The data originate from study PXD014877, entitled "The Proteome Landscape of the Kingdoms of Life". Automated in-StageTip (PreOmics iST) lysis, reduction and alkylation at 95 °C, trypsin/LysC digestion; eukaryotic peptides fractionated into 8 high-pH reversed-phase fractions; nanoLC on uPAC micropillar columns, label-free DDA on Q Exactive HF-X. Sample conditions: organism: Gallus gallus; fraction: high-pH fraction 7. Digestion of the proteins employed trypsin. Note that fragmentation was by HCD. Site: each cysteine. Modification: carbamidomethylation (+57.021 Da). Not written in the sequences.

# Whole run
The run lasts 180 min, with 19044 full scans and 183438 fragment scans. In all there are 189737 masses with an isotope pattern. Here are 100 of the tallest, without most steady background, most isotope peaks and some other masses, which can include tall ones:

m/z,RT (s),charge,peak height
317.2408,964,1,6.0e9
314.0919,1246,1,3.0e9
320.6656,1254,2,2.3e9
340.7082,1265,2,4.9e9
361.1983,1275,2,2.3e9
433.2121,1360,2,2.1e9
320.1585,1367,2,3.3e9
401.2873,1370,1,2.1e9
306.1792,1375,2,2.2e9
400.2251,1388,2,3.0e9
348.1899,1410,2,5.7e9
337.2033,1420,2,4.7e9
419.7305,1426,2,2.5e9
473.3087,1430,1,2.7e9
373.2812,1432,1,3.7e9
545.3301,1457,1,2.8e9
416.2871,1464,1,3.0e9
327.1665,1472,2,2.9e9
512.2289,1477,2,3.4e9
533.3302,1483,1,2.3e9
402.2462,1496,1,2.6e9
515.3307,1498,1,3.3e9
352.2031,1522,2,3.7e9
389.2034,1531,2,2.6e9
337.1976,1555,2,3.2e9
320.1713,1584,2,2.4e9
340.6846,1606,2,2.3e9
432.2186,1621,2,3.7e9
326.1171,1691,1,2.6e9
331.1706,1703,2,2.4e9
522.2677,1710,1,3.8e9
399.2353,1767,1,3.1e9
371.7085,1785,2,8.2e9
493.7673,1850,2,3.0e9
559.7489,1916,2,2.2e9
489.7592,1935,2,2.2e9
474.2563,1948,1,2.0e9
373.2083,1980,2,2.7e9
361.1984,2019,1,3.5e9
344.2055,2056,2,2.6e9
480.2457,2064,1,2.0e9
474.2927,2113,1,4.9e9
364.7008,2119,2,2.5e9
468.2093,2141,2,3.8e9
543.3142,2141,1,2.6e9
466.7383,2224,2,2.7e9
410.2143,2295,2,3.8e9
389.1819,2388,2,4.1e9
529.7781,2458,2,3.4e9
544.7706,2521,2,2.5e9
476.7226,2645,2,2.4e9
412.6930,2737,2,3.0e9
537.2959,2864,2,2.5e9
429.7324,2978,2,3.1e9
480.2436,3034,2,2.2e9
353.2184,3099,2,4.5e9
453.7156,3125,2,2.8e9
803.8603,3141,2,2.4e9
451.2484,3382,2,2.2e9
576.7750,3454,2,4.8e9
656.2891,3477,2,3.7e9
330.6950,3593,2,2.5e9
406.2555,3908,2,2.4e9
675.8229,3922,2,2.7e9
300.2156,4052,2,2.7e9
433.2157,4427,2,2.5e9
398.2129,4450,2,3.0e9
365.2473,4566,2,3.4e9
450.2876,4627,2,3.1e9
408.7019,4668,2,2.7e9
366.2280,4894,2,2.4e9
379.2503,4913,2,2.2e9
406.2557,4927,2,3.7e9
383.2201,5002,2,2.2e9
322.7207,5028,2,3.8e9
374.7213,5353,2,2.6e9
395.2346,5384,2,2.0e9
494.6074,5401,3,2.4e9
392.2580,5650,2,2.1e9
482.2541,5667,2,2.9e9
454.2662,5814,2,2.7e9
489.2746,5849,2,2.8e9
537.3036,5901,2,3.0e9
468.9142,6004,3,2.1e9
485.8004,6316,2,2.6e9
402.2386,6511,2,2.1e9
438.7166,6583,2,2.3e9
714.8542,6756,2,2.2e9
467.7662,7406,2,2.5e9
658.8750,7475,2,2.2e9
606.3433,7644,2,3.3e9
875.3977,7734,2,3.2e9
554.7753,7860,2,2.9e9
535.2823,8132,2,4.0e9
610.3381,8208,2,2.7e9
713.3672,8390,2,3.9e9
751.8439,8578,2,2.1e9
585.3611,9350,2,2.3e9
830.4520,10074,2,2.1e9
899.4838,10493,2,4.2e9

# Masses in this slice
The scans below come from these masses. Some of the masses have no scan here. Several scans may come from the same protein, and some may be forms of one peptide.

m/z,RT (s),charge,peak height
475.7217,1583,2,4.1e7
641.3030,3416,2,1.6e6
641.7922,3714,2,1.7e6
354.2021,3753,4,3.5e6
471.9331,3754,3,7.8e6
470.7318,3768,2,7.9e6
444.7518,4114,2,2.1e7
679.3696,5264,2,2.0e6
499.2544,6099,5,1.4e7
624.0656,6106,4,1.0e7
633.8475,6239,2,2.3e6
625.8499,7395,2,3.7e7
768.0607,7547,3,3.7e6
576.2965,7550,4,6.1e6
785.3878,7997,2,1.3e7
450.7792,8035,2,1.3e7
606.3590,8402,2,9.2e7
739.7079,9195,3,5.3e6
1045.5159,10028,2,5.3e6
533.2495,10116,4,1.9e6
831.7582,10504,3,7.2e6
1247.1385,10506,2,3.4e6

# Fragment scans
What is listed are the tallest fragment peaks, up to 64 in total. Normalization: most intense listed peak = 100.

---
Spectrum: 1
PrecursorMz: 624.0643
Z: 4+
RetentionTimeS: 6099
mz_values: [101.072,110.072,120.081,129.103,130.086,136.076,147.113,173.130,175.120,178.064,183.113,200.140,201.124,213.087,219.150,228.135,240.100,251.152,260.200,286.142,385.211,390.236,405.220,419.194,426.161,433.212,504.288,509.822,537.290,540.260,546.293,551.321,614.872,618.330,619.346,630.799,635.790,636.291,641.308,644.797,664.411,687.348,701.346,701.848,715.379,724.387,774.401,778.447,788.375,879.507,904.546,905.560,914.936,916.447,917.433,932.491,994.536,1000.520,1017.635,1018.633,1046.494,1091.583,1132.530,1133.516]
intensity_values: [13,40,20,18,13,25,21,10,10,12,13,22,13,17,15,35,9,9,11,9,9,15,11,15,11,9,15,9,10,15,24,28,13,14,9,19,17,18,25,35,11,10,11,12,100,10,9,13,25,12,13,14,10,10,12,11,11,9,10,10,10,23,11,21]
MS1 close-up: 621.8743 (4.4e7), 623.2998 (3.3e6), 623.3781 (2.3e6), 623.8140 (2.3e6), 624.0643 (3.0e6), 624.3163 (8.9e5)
Identified fragments:
m/z 147.11: y1
m/z 260.20: y2
m/z 551.32: y4
m/z 664.41: y5
m/z 778.45: y6
m/z 879.51: y7
m/z 994.54: y8
m/z 1091.58: y9
m/z 546.29: y9^2
m/z 426.16: b3
m/z 644.80: b11^2
m/z 701.35: b12^2
m/z 914.94: b16^2
m/z 129.10: y1-18
m/z 130.09: y1-17
m/z 537.29: y9-18^2
m/z 1046.49: b9-18
m/z 1133.52: b10-18
m/z 635.79: b11-18^2
m/z 636.29: b11-17^2
m/z 405.22: int IYQ
m/z 101.07: imm(Q)
m/z 110.07: imm(H)
m/z 136.08: imm(Y)
m/z 701.85: b12^2 13C
Candidate peptides:
1. CQHLLSSHTSHLPDTNIYQLK at M+1 (0.99)
Protein: [histone H3]-lysine(4) N-trimethyltransferase (SMYD3, A0A8V0XMB6)

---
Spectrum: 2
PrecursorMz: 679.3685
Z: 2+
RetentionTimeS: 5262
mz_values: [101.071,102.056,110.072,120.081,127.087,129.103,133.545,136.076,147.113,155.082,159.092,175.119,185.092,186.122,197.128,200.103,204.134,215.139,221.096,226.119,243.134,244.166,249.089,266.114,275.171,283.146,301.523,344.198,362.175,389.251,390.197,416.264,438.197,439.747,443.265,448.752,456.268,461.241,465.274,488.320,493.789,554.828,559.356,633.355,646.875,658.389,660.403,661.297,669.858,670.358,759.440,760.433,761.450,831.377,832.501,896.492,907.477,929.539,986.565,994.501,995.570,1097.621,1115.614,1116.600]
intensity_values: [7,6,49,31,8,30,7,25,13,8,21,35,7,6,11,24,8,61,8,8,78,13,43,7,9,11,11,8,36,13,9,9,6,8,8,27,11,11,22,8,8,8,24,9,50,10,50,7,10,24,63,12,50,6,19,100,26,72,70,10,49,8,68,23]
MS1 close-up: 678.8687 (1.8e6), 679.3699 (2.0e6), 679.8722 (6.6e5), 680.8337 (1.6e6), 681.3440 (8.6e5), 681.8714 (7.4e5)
Identified fragments:
m/z 175.12: y1
m/z 389.25: y3
m/z 488.32: y4
m/z 559.36: y5
m/z 660.40: y6
m/z 761.45: y7
m/z 929.54: y9
m/z 465.27: y9^2
m/z 986.57: y10
m/z 493.79: y10^2
m/z 1115.61: y11
m/z 243.13: b2
m/z 456.27: y9-18^2
m/z 215.14: a2
m/z 670.36: prec-18^2
m/z 127.09: int GP-28
m/z 155.08: int GP
m/z 226.12: int GPA
m/z 102.06: imm(E)
Candidate peptides:
1. LEEGPATTAVLTR (0.99)
Protein: Pyruvate dehydrogenase E1 component subunit alpha (PDHA2, A0A1D5PEH3)

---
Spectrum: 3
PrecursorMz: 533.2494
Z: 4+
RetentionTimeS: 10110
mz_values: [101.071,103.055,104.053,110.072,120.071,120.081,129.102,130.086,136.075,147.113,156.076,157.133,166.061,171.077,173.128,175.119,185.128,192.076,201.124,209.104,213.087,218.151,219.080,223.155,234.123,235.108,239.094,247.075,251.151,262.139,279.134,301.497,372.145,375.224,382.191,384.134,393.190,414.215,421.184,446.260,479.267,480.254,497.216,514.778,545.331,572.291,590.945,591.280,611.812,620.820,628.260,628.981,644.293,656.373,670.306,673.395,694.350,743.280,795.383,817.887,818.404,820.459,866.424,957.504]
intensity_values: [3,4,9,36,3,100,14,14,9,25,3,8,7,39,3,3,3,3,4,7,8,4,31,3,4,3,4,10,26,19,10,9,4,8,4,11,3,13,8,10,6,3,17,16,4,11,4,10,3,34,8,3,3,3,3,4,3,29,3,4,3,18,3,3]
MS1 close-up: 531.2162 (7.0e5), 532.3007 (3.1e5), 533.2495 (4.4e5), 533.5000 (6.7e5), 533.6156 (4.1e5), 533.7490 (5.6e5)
Identified fragments:
m/z 147.11: y1
m/z 262.14: y2
m/z 375.22: y3
m/z 446.26: y4
m/z 545.33: y5
m/z 673.40: y6
m/z 820.46: y7
m/z 957.50: y8
m/z 479.27: y8^2
m/z 514.78: y9^2
m/z 572.29: y10^2
m/z 620.82: y11^2
m/z 414.22: y11^3
m/z 694.35: y12^2
m/z 590.95: y15^3
m/z 247.08: b2
m/z 497.22: b4
m/z 628.26: b5
m/z 743.28: b6
m/z 372.15: b6^2
m/z 129.10: y1-18
m/z 130.09: y1-17
m/z 611.81: y11-18^2
m/z 219.08: a2
m/z 157.13: int AL-28
m/z 185.13: int AL
m/z 209.10: int AH
m/z 213.09: int PD
m/z 223.16: int LH-28
m/z 251.15: int LH
m/z 382.19: int MLH
m/z 384.13: int HMD
m/z 421.18: int PDAH
m/z 101.07: imm(Q)
m/z 104.05: imm(M)
m/z 110.07: imm(H)
m/z 120.08: imm(F)
Candidate peptides:
1. DMLHMDFPDAHFQVALDK (0.99)
Protein: eEF1A lysine and N-terminal methyltransferase (METTL13, A0A8V0YTM9)

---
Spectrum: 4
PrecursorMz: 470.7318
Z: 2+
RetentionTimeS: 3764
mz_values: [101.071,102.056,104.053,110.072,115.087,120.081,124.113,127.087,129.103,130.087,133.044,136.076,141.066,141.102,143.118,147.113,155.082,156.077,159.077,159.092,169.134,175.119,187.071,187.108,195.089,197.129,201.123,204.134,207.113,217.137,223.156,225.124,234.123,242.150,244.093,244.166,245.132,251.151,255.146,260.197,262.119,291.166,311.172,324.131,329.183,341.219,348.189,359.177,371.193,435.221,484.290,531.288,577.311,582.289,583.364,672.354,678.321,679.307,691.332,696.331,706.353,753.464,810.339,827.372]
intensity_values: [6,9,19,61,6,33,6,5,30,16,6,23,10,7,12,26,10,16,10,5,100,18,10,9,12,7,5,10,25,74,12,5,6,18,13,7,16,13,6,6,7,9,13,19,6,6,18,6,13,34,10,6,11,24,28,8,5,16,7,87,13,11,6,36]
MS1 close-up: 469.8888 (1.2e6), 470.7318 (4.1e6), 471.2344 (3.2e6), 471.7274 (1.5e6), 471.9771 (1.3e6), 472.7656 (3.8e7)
Identified fragments:
m/z 147.11: y1
m/z 204.13: y2
m/z 291.17: y3
m/z 348.19: y4
m/z 435.22: y5
m/z 582.29: y6
m/z 696.33: y7
m/z 827.37: y8
m/z 245.13: b2
m/z 359.18: b3
m/z 129.10: y1-18
m/z 130.09: y1-17
m/z 187.11: y2-17
m/z 678.32: y7-18
m/z 679.31: y7-17
m/z 810.34: y8-17
m/z 217.14: a2
m/z 234.12: int NF-28
m/z 262.12: int NF
m/z 104.05: imm(M)
m/z 120.08: imm(F)
Candidate peptides:
1. LMNFSGSGK (0.99)
Protein: poly(A)-specific ribonuclease (CNOT6L, E1C5L3)

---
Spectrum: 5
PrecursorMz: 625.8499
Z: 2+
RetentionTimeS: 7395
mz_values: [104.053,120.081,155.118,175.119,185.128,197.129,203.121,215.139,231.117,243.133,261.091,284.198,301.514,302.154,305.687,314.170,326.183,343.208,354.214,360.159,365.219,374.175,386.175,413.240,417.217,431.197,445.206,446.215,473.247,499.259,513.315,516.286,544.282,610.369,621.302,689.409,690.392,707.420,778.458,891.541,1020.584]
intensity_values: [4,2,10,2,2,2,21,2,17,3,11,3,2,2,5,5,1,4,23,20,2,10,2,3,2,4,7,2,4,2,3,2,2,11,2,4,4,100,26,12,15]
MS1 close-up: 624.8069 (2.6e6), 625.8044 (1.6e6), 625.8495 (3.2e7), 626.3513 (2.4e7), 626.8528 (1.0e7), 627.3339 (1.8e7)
Identified fragments:
m/z 175.12: y1
m/z 343.21: y3
m/z 513.32: y5
m/z 610.37: y6
m/z 305.69: y6^2
m/z 707.42: y7
m/z 354.21: y7^2
m/z 778.46: y8
m/z 891.54: y9
m/z 1020.58: y10
m/z 231.12: b2
m/z 360.16: b3
m/z 473.25: b4
m/z 544.28: b5
m/z 326.18: y3-17
m/z 690.39: y7-17
m/z 203.12: a2
m/z 516.29: a5
m/z 185.13: int LA
m/z 215.14: int EL-28
m/z 243.13: int EL
m/z 261.09: int ME
m/z 314.17: int ELA
m/z 365.22: int PPGL
m/z 374.18: int MEL
m/z 104.05: imm(M)
Candidate peptides:
1. VMELAPPGLPAR (0.99)
Protein: eEF1A lysine and N-terminal methyltransferase (METTL13, A0A8V0YTM9)

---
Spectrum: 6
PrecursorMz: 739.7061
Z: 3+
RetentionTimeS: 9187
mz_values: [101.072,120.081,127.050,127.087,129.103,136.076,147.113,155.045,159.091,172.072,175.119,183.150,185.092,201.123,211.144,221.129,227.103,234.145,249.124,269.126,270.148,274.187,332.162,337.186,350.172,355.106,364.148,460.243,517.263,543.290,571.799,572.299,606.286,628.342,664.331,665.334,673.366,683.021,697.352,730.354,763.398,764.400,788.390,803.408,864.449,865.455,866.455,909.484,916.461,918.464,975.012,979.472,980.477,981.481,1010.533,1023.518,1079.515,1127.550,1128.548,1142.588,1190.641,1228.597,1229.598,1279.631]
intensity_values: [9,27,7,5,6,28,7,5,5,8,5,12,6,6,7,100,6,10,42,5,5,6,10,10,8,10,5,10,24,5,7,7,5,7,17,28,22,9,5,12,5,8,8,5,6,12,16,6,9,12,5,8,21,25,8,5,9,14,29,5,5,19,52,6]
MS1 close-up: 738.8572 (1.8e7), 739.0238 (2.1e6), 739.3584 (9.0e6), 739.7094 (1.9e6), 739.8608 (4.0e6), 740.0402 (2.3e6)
Identified fragments:
m/z 147.11: y1
m/z 673.37: y6
m/z 337.19: y6^2
m/z 788.39: y7
m/z 916.46: y8
m/z 1079.52: y9
m/z 1279.63: y11
m/z 918.46: y16^2
m/z 975.01: y17^2
m/z 172.07: b2
m/z 269.13: b3
m/z 129.10: y1-18
m/z 155.05: b2-17
m/z 101.07: imm(Q)
m/z 136.08: imm(Y)
Candidate peptides:
1. GNPLSQDILSLYQDPDGTRK (0.90)
Protein: poly(A)-specific ribonuclease (CNOT6L, E1C5L3)
Probable second peptide in the scan: TFTFDTVFGPESK, 2+, precursor 738.36. Ions: y2 234.15, b2 249.12, b3 350.17, y4 460.24, y5 517.26, y6 664.33, y7 763.40, y8 864.45, y9 979.47

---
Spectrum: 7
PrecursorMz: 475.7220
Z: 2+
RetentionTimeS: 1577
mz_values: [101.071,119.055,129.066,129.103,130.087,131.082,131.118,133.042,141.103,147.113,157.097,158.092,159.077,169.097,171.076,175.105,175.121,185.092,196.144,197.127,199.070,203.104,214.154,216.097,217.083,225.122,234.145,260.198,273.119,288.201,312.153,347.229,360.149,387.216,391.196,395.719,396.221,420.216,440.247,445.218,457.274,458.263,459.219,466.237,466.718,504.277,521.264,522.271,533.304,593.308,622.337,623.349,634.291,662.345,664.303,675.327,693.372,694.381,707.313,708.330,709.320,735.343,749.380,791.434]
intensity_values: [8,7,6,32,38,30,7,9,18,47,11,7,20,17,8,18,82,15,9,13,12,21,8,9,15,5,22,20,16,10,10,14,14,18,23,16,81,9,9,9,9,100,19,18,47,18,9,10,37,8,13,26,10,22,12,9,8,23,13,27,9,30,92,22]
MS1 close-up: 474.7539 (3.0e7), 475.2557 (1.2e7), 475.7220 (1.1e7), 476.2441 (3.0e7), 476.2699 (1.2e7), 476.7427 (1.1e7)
Identified fragments:
m/z 175.12: y1
m/z 391.20: y3
m/z 504.28: y4
m/z 664.30: y5
m/z 735.34: y6
m/z 216.10: b2
m/z 158.09: y1-17
m/z 199.07: b2-17
m/z 101.07: a1
m/z 466.72: prec-18^2
m/z 133.04: imm(C(cam))
Candidate peptides:
1. QSACLSER (0.99)
Protein: [histone H3]-lysine(4) N-trimethyltransferase (SMYD3, A0A8V0XMB6)

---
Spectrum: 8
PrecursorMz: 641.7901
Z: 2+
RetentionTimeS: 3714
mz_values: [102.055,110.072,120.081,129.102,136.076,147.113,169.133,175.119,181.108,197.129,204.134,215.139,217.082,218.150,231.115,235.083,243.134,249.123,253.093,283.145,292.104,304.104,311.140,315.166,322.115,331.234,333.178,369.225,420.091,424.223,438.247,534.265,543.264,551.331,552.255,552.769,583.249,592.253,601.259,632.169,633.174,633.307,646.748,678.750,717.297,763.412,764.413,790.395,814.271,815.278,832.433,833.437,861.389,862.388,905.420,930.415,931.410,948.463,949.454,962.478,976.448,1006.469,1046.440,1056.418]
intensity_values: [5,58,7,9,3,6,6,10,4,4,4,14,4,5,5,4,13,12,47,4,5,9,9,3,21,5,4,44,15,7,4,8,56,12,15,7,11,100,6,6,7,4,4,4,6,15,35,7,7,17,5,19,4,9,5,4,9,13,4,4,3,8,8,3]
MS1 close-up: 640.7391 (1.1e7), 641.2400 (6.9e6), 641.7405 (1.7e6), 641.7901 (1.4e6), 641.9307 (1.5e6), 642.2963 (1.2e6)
Identified fragments:
m/z 147.11: y1
m/z 204.13: y2
m/z 333.18: y3
m/z 790.40: y7
m/z 905.42: y8
m/z 1006.47: y9
m/z 129.10: y1-18
m/z 315.17: y3-18
m/z 102.06: a1
m/z 249.12: a2
m/z 120.08: imm(F)
Candidate peptides:
1. EFTDSQLQ[Deamidated]EGK (0.35)
2. EFTDSQ[Deamidated]LQEGK (0.30)
Protein: Transgelin (Tagln, P31232, Rattus norvegicus), if the peptide is right

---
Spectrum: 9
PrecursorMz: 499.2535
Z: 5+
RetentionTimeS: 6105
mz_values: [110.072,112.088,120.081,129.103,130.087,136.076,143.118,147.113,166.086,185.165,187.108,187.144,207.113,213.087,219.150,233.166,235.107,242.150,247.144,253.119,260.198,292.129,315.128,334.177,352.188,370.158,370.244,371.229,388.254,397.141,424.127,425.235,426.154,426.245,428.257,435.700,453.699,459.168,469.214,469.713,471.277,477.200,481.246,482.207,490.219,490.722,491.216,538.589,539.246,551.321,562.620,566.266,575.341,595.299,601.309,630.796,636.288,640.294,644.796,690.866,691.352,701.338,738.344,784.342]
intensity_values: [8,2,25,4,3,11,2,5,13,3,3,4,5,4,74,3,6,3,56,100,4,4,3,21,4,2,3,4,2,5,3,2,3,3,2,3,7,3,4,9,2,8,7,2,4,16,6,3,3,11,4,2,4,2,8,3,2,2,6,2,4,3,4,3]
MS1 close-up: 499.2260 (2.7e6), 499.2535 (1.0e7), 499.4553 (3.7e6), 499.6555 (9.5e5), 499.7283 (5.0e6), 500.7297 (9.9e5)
Identified fragments:
m/z 147.11: y1
m/z 260.20: y2
m/z 388.25: y3
m/z 551.32: y4
m/z 426.15: b3
m/z 539.25: b4
m/z 644.80: b11^2
m/z 701.34: b12^2
m/z 538.59: b14^3
m/z 129.10: y1-18
m/z 130.09: y1-17
m/z 370.24: y3-18
m/z 371.23: y3-17
m/z 636.29: b11-17^2
m/z 110.07: imm(H)
m/z 136.08: imm(Y)
Candidate peptides:
1. CQHLLSSHTSHLPDTNIYQLK (0.90)
Protein: [histone H3]-lysine(4) N-trimethyltransferase (SMYD3, A0A8V0XMB6)

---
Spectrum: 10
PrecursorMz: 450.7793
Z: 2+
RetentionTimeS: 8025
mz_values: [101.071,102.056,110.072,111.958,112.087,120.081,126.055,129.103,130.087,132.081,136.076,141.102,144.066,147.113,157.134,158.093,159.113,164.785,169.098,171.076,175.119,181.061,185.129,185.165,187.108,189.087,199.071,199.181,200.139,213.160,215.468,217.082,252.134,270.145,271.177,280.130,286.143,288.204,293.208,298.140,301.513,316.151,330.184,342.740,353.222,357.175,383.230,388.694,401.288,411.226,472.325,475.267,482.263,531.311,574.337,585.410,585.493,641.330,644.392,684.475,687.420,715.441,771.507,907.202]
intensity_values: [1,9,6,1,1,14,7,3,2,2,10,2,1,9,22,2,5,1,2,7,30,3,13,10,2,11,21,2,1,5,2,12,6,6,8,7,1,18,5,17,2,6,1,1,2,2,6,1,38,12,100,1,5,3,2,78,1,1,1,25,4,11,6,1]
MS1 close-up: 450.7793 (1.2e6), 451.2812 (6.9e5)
Identified fragments:
m/z 175.12: y1
m/z 288.20: y2
m/z 401.29: y3
m/z 472.33: y4
m/z 585.41: y5
m/z 293.21: y5^2
m/z 684.48: y6
m/z 342.74: y6^2
m/z 771.51: y7
m/z 217.08: b2
m/z 316.15: b3
m/z 158.09: y1-17
m/z 271.18: y2-17
m/z 199.07: b2-18
m/z 298.14: b3-18
m/z 411.23: b4-18
m/z 482.26: b5-18
m/z 102.06: a1
m/z 189.09: a2
m/z 157.13: int LA-28
m/z 159.11: int SV-28
m/z 169.10: int SV-18
m/z 185.13: int LA
m/z 185.17: int VL-28
m/z 187.11: int SV
m/z 213.16: int VL
m/z 112.09: imm(R-17)
Candidate peptides:
1. ESVLAILR (0.98)
Protein: eEF1A lysine and N-terminal methyltransferase (METTL13, A0A8V0YTM9)

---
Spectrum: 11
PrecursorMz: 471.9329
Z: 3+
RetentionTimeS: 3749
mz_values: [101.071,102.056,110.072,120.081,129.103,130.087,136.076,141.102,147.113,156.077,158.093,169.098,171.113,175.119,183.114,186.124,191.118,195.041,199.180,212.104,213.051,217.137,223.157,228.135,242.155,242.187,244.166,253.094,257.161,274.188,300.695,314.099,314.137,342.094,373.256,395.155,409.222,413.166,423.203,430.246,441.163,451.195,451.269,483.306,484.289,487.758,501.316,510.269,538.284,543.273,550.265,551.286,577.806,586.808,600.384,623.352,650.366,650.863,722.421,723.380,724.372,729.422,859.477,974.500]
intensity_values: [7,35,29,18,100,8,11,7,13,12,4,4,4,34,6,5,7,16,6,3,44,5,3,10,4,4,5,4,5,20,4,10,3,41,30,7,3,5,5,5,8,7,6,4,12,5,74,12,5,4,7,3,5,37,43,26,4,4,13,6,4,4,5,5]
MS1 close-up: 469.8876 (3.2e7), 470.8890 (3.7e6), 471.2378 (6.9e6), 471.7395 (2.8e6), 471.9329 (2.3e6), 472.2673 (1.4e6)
Identified fragments:
m/z 175.12: y1
m/z 409.22: y3
m/z 510.27: y4
m/z 623.35: y5
m/z 722.42: y6
m/z 859.48: y7
m/z 430.25: y7^2
m/z 974.50: y8
m/z 487.76: y8^2
m/z 538.28: y9^2
m/z 586.81: y10^2
m/z 650.86: y11^2
m/z 242.19: b2
m/z 158.09: y1-17
m/z 577.81: y10-18^2
m/z 314.14: int PTD
m/z 451.20: int PTDH
m/z 451.27: int HVIT
m/z 550.27: int PTDHV
m/z 110.07: imm(H)
m/z 136.08: imm(Y)
Candidate peptides:
1. IKPTDHVITAYR (0.99)
Protein: Pyruvate dehydrogenase E1 component subunit alpha (PDHA2, A0A1D5PEH3)

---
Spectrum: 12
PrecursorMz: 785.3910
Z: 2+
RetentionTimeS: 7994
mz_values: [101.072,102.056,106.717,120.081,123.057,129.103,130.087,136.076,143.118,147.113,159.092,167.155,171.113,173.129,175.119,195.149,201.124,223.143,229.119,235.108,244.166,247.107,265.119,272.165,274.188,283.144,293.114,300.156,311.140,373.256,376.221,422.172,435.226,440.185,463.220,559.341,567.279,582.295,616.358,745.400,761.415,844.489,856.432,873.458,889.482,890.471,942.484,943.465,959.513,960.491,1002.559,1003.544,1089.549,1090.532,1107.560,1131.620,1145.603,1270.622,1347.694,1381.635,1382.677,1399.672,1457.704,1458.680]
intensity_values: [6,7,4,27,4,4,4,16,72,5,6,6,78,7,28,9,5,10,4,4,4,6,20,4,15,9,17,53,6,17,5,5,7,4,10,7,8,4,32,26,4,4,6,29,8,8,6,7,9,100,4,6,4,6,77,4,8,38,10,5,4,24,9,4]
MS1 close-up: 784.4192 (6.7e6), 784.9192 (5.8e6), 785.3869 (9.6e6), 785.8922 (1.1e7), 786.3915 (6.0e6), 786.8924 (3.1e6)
Identified fragments:
m/z 175.12: y1
m/z 274.19: y2
m/z 373.26: y3
m/z 559.34: y4
m/z 616.36: y5
m/z 745.40: y6
m/z 873.46: y7
m/z 960.49: y8
m/z 1107.56: y9
m/z 1270.62: y10
m/z 1399.67: y11
m/z 171.11: b2
m/z 300.16: b3
m/z 463.22: b4
m/z 856.43: y7-17
m/z 942.48: y8-18
m/z 943.47: y8-17
m/z 1089.55: y9-18
m/z 1090.53: y9-17
m/z 143.12: a2
m/z 435.23: a4
m/z 201.12: int VE-28
m/z 229.12: int VE
m/z 235.11: int FS
m/z 265.12: int EY-28
m/z 283.14: int YF-28
m/z 293.11: int EY
m/z 311.14: int YF
m/z 422.17: int EYF-18
m/z 440.19: int EYF
m/z 101.07: imm(Q)
m/z 102.06: imm(E)
m/z 120.08: imm(F)
m/z 136.08: imm(Y)
m/z 159.09: imm(W)
Candidate peptides:
1. AVEYFSQEGWVVR (0.99)
Protein: eEF1A lysine and N-terminal methyltransferase (METTL13, A0A8V0YTM9)

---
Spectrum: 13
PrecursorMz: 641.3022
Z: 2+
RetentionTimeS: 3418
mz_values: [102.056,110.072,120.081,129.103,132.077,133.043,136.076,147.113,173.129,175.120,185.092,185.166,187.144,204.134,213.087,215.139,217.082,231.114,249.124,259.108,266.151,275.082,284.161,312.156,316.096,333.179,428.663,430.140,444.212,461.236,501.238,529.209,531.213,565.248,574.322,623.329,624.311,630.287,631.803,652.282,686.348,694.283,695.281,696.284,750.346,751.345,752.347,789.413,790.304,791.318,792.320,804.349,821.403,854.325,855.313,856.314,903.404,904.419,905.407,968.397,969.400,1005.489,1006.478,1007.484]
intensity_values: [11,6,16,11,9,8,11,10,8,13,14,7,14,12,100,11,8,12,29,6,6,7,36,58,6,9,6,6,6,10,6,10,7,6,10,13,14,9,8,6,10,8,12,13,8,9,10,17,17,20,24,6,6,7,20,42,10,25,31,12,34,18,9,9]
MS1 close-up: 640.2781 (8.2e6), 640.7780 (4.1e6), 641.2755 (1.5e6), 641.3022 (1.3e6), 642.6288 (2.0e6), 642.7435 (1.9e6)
Identified fragments:
m/z 147.11: y1
m/z 204.13: y2
m/z 333.18: y3
m/z 461.24: y4
m/z 574.32: y5
m/z 789.41: y7
m/z 1005.49: y9
m/z 129.10: y1-18
m/z 444.21: y4-17
m/z 259.11: b2-18
m/z 804.35: b7-17
m/z 102.06: a1
m/z 249.12: a2
m/z 120.08: imm(F)
Candidate peptides:
1. EFTDSQLQEGK (0.99)
Protein: Transgelin (Tagln, P31232, Rattus norvegicus)

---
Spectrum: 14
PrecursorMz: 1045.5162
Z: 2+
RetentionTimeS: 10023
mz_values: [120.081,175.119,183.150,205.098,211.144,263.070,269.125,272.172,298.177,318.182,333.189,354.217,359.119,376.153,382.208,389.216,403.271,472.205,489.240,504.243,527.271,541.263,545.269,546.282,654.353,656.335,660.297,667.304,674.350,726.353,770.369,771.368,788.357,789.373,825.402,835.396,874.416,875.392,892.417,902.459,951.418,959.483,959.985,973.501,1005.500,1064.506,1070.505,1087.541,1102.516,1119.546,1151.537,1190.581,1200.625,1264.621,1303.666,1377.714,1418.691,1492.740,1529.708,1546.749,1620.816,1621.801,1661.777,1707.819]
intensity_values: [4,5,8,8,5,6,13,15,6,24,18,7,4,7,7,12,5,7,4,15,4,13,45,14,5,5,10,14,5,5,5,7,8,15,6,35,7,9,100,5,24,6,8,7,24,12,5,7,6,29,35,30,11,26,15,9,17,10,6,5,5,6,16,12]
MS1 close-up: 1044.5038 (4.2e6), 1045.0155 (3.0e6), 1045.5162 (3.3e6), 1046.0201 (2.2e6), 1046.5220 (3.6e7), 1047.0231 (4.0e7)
Identified fragments:
m/z 175.12: y1
m/z 333.19: y3
m/z 545.27: y5
m/z 660.30: y6
m/z 788.36: y7
m/z 951.42: y8
m/z 1064.51: y9
m/z 1151.54: y10
m/z 1264.62: y11
m/z 1377.71: y12
m/z 1492.74: y13
m/z 1707.82: y15
m/z 959.48: y17^2
m/z 269.13: b3
m/z 382.21: b4
m/z 825.40: b8
m/z 354.22: a4
m/z 298.18: int PLS
m/z 541.26: int PLSQD
m/z 959.99: y17^2 13C
Candidate peptides:
1. GNPLSQDILSLYQDPDGTR at M+1 (0.99)
Protein: poly(A)-specific ribonuclease (CNOT6L, E1C5L3)

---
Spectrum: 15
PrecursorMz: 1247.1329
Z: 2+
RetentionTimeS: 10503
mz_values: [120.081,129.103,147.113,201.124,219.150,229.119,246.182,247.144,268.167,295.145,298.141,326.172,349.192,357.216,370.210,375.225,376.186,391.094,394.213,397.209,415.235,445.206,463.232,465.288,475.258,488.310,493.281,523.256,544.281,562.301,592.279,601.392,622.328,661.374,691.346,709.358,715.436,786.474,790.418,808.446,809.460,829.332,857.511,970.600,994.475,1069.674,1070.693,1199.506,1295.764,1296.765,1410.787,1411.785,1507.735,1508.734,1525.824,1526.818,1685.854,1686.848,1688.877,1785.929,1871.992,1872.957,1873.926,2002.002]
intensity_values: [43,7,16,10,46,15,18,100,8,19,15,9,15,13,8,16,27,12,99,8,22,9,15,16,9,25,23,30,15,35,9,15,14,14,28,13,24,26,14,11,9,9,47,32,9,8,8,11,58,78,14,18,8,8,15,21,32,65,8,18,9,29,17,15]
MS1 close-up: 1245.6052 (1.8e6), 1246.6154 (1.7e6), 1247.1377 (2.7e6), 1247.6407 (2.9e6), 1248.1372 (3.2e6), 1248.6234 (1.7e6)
Identified fragments:
m/z 147.11: y1
m/z 246.18: y2
m/z 375.23: y3
m/z 488.31: y4
m/z 601.39: y5
m/z 715.44: y6
m/z 786.47: y7
m/z 857.51: y8
m/z 970.60: y9
m/z 1069.67: y10
m/z 1295.76: y12
m/z 1410.79: y13
m/z 1525.82: y14
m/z 1685.85: y15
m/z 247.14: b2
m/z 394.21: b3
m/z 493.28: b4
m/z 622.33: b5
m/z 709.36: b6
m/z 129.10: y1-18
m/z 357.22: y3-18
m/z 691.35: b6-18
m/z 790.42: b7-18
m/z 219.15: a2
m/z 465.29: a4
m/z 201.12: int VE-28
m/z 229.12: int VE
m/z 295.15: int FF
m/z 326.17: int PEV
m/z 370.21: int IAAN
m/z 376.19: int FVE
m/z 391.09: int CDD
m/z 523.26: int FFVE
m/z 120.08: imm(F)
m/z 1296.77: y12 13C
m/z 1411.79: y13 13C
m/z 1526.82: y14 13C
Candidate peptides:
1. VFFVESVCDDPEVIAANILEVK (0.99)
Protein: 6-phosphofructo-2-kinase/fructose-2,6-bisphosphatase 2 (PFKFB2, A0A8V1AI32)

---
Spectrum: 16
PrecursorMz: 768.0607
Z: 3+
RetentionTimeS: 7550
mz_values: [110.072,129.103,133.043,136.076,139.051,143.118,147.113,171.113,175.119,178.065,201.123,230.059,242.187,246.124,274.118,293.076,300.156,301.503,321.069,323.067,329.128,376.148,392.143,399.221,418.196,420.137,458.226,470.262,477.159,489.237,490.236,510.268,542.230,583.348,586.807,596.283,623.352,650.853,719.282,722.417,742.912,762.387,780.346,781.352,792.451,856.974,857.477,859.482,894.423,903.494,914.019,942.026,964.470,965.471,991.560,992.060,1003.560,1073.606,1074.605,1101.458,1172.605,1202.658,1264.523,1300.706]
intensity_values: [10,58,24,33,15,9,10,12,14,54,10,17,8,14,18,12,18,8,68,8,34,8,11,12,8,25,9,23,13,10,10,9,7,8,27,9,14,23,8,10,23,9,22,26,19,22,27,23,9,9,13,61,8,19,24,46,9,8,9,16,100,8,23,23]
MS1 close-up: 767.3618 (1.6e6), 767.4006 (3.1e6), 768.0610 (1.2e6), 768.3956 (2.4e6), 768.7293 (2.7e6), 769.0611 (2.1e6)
Against scan 11, this peptide measures about 888.38 Da heavier. Shared peaks include that scan's y1, y4, y5, y6, y7, y10^2 and y11^2.
Identified fragments:
m/z 175.12: y1
m/z 510.27: y4
m/z 623.35: y5
m/z 722.42: y6
m/z 859.48: y7
m/z 1172.61: y10
m/z 586.81: y10^2
m/z 1300.71: y11
m/z 650.85: y11^2
m/z 742.91: y13^2
m/z 792.45: y14^2
m/z 856.97: y15^2
m/z 942.03: y17^2
m/z 991.56: y18^2
m/z 321.07: b2
m/z 420.14: b3
m/z 477.16: b4
m/z 719.28: b6
m/z 133.04: a1
m/z 293.08: a2
m/z 392.14: a3
m/z 762.39: prec-17^3
m/z 143.12: int GL-28
m/z 171.11: int GL
m/z 242.19: int IK
m/z 300.16: int GLE
m/z 399.22: int VGLE
m/z 110.07: imm(H)
m/z 136.08: imm(Y)
m/z 857.48: y15^2 13C
m/z 992.06: y18^2 13C
Candidate peptides:
1. CCVGLEVAIKPTDHVITAYR (0.99)
Protein: Pyruvate dehydrogenase E1 component subunit alpha (PDHA2, A0A1D5PEH3)

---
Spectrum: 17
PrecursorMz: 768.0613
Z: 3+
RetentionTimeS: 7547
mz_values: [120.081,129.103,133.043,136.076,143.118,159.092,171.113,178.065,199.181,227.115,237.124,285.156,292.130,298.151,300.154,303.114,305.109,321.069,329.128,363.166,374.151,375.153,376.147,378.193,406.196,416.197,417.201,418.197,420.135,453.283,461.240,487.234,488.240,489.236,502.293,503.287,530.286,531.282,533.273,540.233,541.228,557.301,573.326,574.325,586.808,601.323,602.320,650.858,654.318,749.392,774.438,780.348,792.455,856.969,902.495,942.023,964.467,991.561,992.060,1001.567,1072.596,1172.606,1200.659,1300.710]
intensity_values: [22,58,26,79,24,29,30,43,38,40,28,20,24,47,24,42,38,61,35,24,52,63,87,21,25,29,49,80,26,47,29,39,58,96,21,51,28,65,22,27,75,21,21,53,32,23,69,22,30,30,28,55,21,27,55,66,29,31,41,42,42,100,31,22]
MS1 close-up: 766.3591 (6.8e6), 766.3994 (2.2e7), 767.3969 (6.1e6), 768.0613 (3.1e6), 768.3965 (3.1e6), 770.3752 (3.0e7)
Same precursor as scan 16 and at about the same time. Shared peaks include scan 16's y10, y10^2, y11, y11^2, y14^2, y15^2, y17^2 and y18^2.
Identified fragments:
m/z 1172.61: y10
m/z 586.81: y10^2
m/z 1300.71: y11
m/z 650.86: y11^2
m/z 792.46: y14^2
m/z 856.97: y15^2
m/z 942.02: y17^2
m/z 991.56: y18^2
m/z 321.07: b2
m/z 420.14: b3
m/z 133.04: a1
m/z 136.08: imm(Y)
m/z 992.06: y18^2 13C
Candidate peptides:
1. CCVGLEVAIKPTDHVITAYR (0.85)
Protein: Pyruvate dehydrogenase E1 component subunit alpha (PDHA2, A0A1D5PEH3)

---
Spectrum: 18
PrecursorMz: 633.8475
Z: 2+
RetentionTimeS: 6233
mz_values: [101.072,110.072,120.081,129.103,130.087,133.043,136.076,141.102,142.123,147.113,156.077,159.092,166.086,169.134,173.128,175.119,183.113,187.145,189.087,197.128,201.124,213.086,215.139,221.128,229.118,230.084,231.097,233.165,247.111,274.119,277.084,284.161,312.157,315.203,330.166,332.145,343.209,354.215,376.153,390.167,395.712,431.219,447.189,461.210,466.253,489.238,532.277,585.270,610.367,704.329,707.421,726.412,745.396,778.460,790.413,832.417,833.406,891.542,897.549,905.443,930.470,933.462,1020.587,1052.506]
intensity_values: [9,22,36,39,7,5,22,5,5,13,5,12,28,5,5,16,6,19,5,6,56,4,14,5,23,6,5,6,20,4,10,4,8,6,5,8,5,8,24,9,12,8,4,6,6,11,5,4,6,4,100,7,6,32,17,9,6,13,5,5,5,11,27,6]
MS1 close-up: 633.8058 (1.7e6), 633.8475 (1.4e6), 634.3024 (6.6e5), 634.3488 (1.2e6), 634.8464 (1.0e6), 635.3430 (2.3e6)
Against scan 5, this peptide measures about 16.00 Da heavier. Shared peaks include scan 5's y1, y3, y6, y7, y7^2, y8, y9 and y10. Shifted by that mass: that scan's b2 to 247.11, b3 to 376.15, b4 to 489.24.
Identified fragments:
m/z 175.12: y1
m/z 343.21: y3
m/z 610.37: y6
m/z 707.42: y7
m/z 354.22: y7^2
m/z 778.46: y8
m/z 891.54: y9
m/z 1020.59: y10
m/z 247.11: b2
m/z 376.15: b3
m/z 489.24: b4
m/z 183.11: b2-64
m/z 312.16: b3-64
m/z 390.17: int M[Oxidation]EL
m/z 461.21: int M[Oxidation]ELA
Candidate peptides:
1. VM[Oxidation]ELAPPGLPAR (0.99)
Protein: eEF1A lysine and N-terminal methyltransferase (METTL13, A0A8V0YTM9)

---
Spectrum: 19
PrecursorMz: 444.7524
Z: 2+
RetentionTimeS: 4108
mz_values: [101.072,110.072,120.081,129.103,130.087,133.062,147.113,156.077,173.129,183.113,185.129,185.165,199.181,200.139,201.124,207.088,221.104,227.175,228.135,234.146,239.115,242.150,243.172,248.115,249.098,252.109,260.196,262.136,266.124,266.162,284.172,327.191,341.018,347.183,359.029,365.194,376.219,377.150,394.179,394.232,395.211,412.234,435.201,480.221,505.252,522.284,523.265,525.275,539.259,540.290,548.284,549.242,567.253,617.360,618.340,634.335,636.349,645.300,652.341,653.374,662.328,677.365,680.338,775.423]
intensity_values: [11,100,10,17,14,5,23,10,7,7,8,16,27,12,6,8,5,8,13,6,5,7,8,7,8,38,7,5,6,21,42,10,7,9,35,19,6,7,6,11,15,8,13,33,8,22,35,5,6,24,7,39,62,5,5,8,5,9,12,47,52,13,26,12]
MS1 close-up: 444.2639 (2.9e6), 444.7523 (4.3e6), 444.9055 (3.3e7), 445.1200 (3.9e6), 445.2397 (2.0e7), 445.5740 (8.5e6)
Identified fragments:
m/z 147.11: y1
m/z 435.20: y4
m/z 548.28: y5
m/z 662.33: y6
m/z 227.18: b2
m/z 129.10: y1-18
m/z 130.09: y1-17
m/z 645.30: y6-17
m/z 199.18: a2
Candidate peptides:
1. ILNLCAGK (0.90)
Protein: Cilia and flagella associated protein 69 (CFAP69, A0A4X1UFI2, Sus scrofa)

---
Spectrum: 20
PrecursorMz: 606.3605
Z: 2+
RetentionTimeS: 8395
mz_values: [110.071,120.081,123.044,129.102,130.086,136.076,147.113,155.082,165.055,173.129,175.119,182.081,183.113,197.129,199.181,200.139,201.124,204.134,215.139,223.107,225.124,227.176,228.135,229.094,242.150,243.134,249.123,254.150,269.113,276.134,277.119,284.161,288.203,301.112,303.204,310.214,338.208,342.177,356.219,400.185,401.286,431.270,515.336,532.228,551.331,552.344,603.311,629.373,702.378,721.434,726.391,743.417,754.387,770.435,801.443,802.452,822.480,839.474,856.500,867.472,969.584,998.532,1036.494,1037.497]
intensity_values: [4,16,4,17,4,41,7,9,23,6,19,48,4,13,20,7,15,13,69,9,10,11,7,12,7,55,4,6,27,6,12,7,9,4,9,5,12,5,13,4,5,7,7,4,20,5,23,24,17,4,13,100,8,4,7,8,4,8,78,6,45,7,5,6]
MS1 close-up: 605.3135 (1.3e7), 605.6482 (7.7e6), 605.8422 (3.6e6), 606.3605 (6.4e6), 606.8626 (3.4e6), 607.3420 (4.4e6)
Identified fragments:
m/z 175.12: y1
m/z 288.20: y2
m/z 401.29: y3
m/z 629.37: y5
m/z 743.42: y6
m/z 856.50: y7
m/z 969.58: y8
m/z 243.13: b2
m/z 356.22: b3
m/z 726.39: y6-17
m/z 839.47: y7-17
m/z 225.12: b2-18
m/z 338.21: b3-18
m/z 215.14: a2
m/z 199.18: int LL-28
m/z 200.14: int LN-28
m/z 227.18: int LL
m/z 228.14: int LN
m/z 229.09: int NN
m/z 342.18: int LNN
Candidate peptides:
1. ELLLNNNLLR (0.99)
Protein: poly(A)-specific ribonuclease (CNOT6L, E1C5L3)

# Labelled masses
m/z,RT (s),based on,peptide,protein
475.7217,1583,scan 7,QSACLSER,SMYD3
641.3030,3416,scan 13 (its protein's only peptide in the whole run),EFTDSQLQEGK,Tagln (rests on one peptide)
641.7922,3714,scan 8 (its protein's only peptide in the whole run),EFTDSQLQ[Deamidated]EGK (only a guess),"Tagln, if the peptide is right (rests on one peptide)"
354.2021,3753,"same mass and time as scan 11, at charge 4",IKPTDHVITAYR,PDHA2
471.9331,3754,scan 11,IKPTDHVITAYR,PDHA2
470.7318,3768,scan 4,LMNFSGSGK,CNOT6L
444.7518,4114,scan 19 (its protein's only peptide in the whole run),ILNLCAGK,CFAP69 (rests on one peptide)
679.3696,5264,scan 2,LEEGPATTAVLTR,PDHA2
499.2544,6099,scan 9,CQHLLSSHTSHLPDTNIYQLK,SMYD3
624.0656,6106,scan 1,CQHLLSSHTSHLPDTNIYQLK at M+1,SMYD3
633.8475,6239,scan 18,VM[Oxidation]ELAPPGLPAR,METTL13
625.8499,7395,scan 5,VMELAPPGLPAR,METTL13
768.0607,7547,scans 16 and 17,CCVGLEVAIKPTDHVITAYR,PDHA2
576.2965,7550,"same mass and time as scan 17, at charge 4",CCVGLEVAIKPTDHVITAYR,PDHA2
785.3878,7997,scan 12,AVEYFSQEGWVVR,METTL13
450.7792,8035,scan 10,ESVLAILR,METTL13
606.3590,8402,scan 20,ELLLNNNLLR,CNOT6L
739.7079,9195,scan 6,GNPLSQDILSLYQDPDGTRK,CNOT6L
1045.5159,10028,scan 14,GNPLSQDILSLYQDPDGTR at M+1,CNOT6L
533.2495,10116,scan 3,DMLHMDFPDAHFQVALDK,METTL13
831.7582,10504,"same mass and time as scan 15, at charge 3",VFFVESVCDDPEVIAANILEVK,PFKFB2
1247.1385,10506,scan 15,VFFVESVCDDPEVIAANILEVK,PFKFB2

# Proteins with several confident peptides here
- Scans 1, 7 and 9: 2 peptides of [histone H3]-lysine(4) N-trimethyltransferase (SMYD3, A0A8V0XMB6). These scans cover residues 115-122 and 334-354 of its 453 residues.
- Scans 2, 11, 16 and 17: 3 peptides of Pyruvate dehydrogenase E1 component subunit alpha (PDHA2, A0A1D5PEH3). These scans cover residues 58-70 and 112-131 of its 404 residues.
- Scans 3, 5, 10, 12 and 18: 4 peptides of eEF1A lysine and N-terminal methyltransferase (METTL13, A0A8V0YTM9). These scans cover residues 105-122, 171-183, 354-365 and 611-618 of its 686 residues.
- Scans 4, 6, 14 and 20: 4 peptides of poly(A)-specific ribonuclease (CNOT6L, E1C5L3). These scans cover residues 159-168, 187-206 and 496-504 of its 607 residues.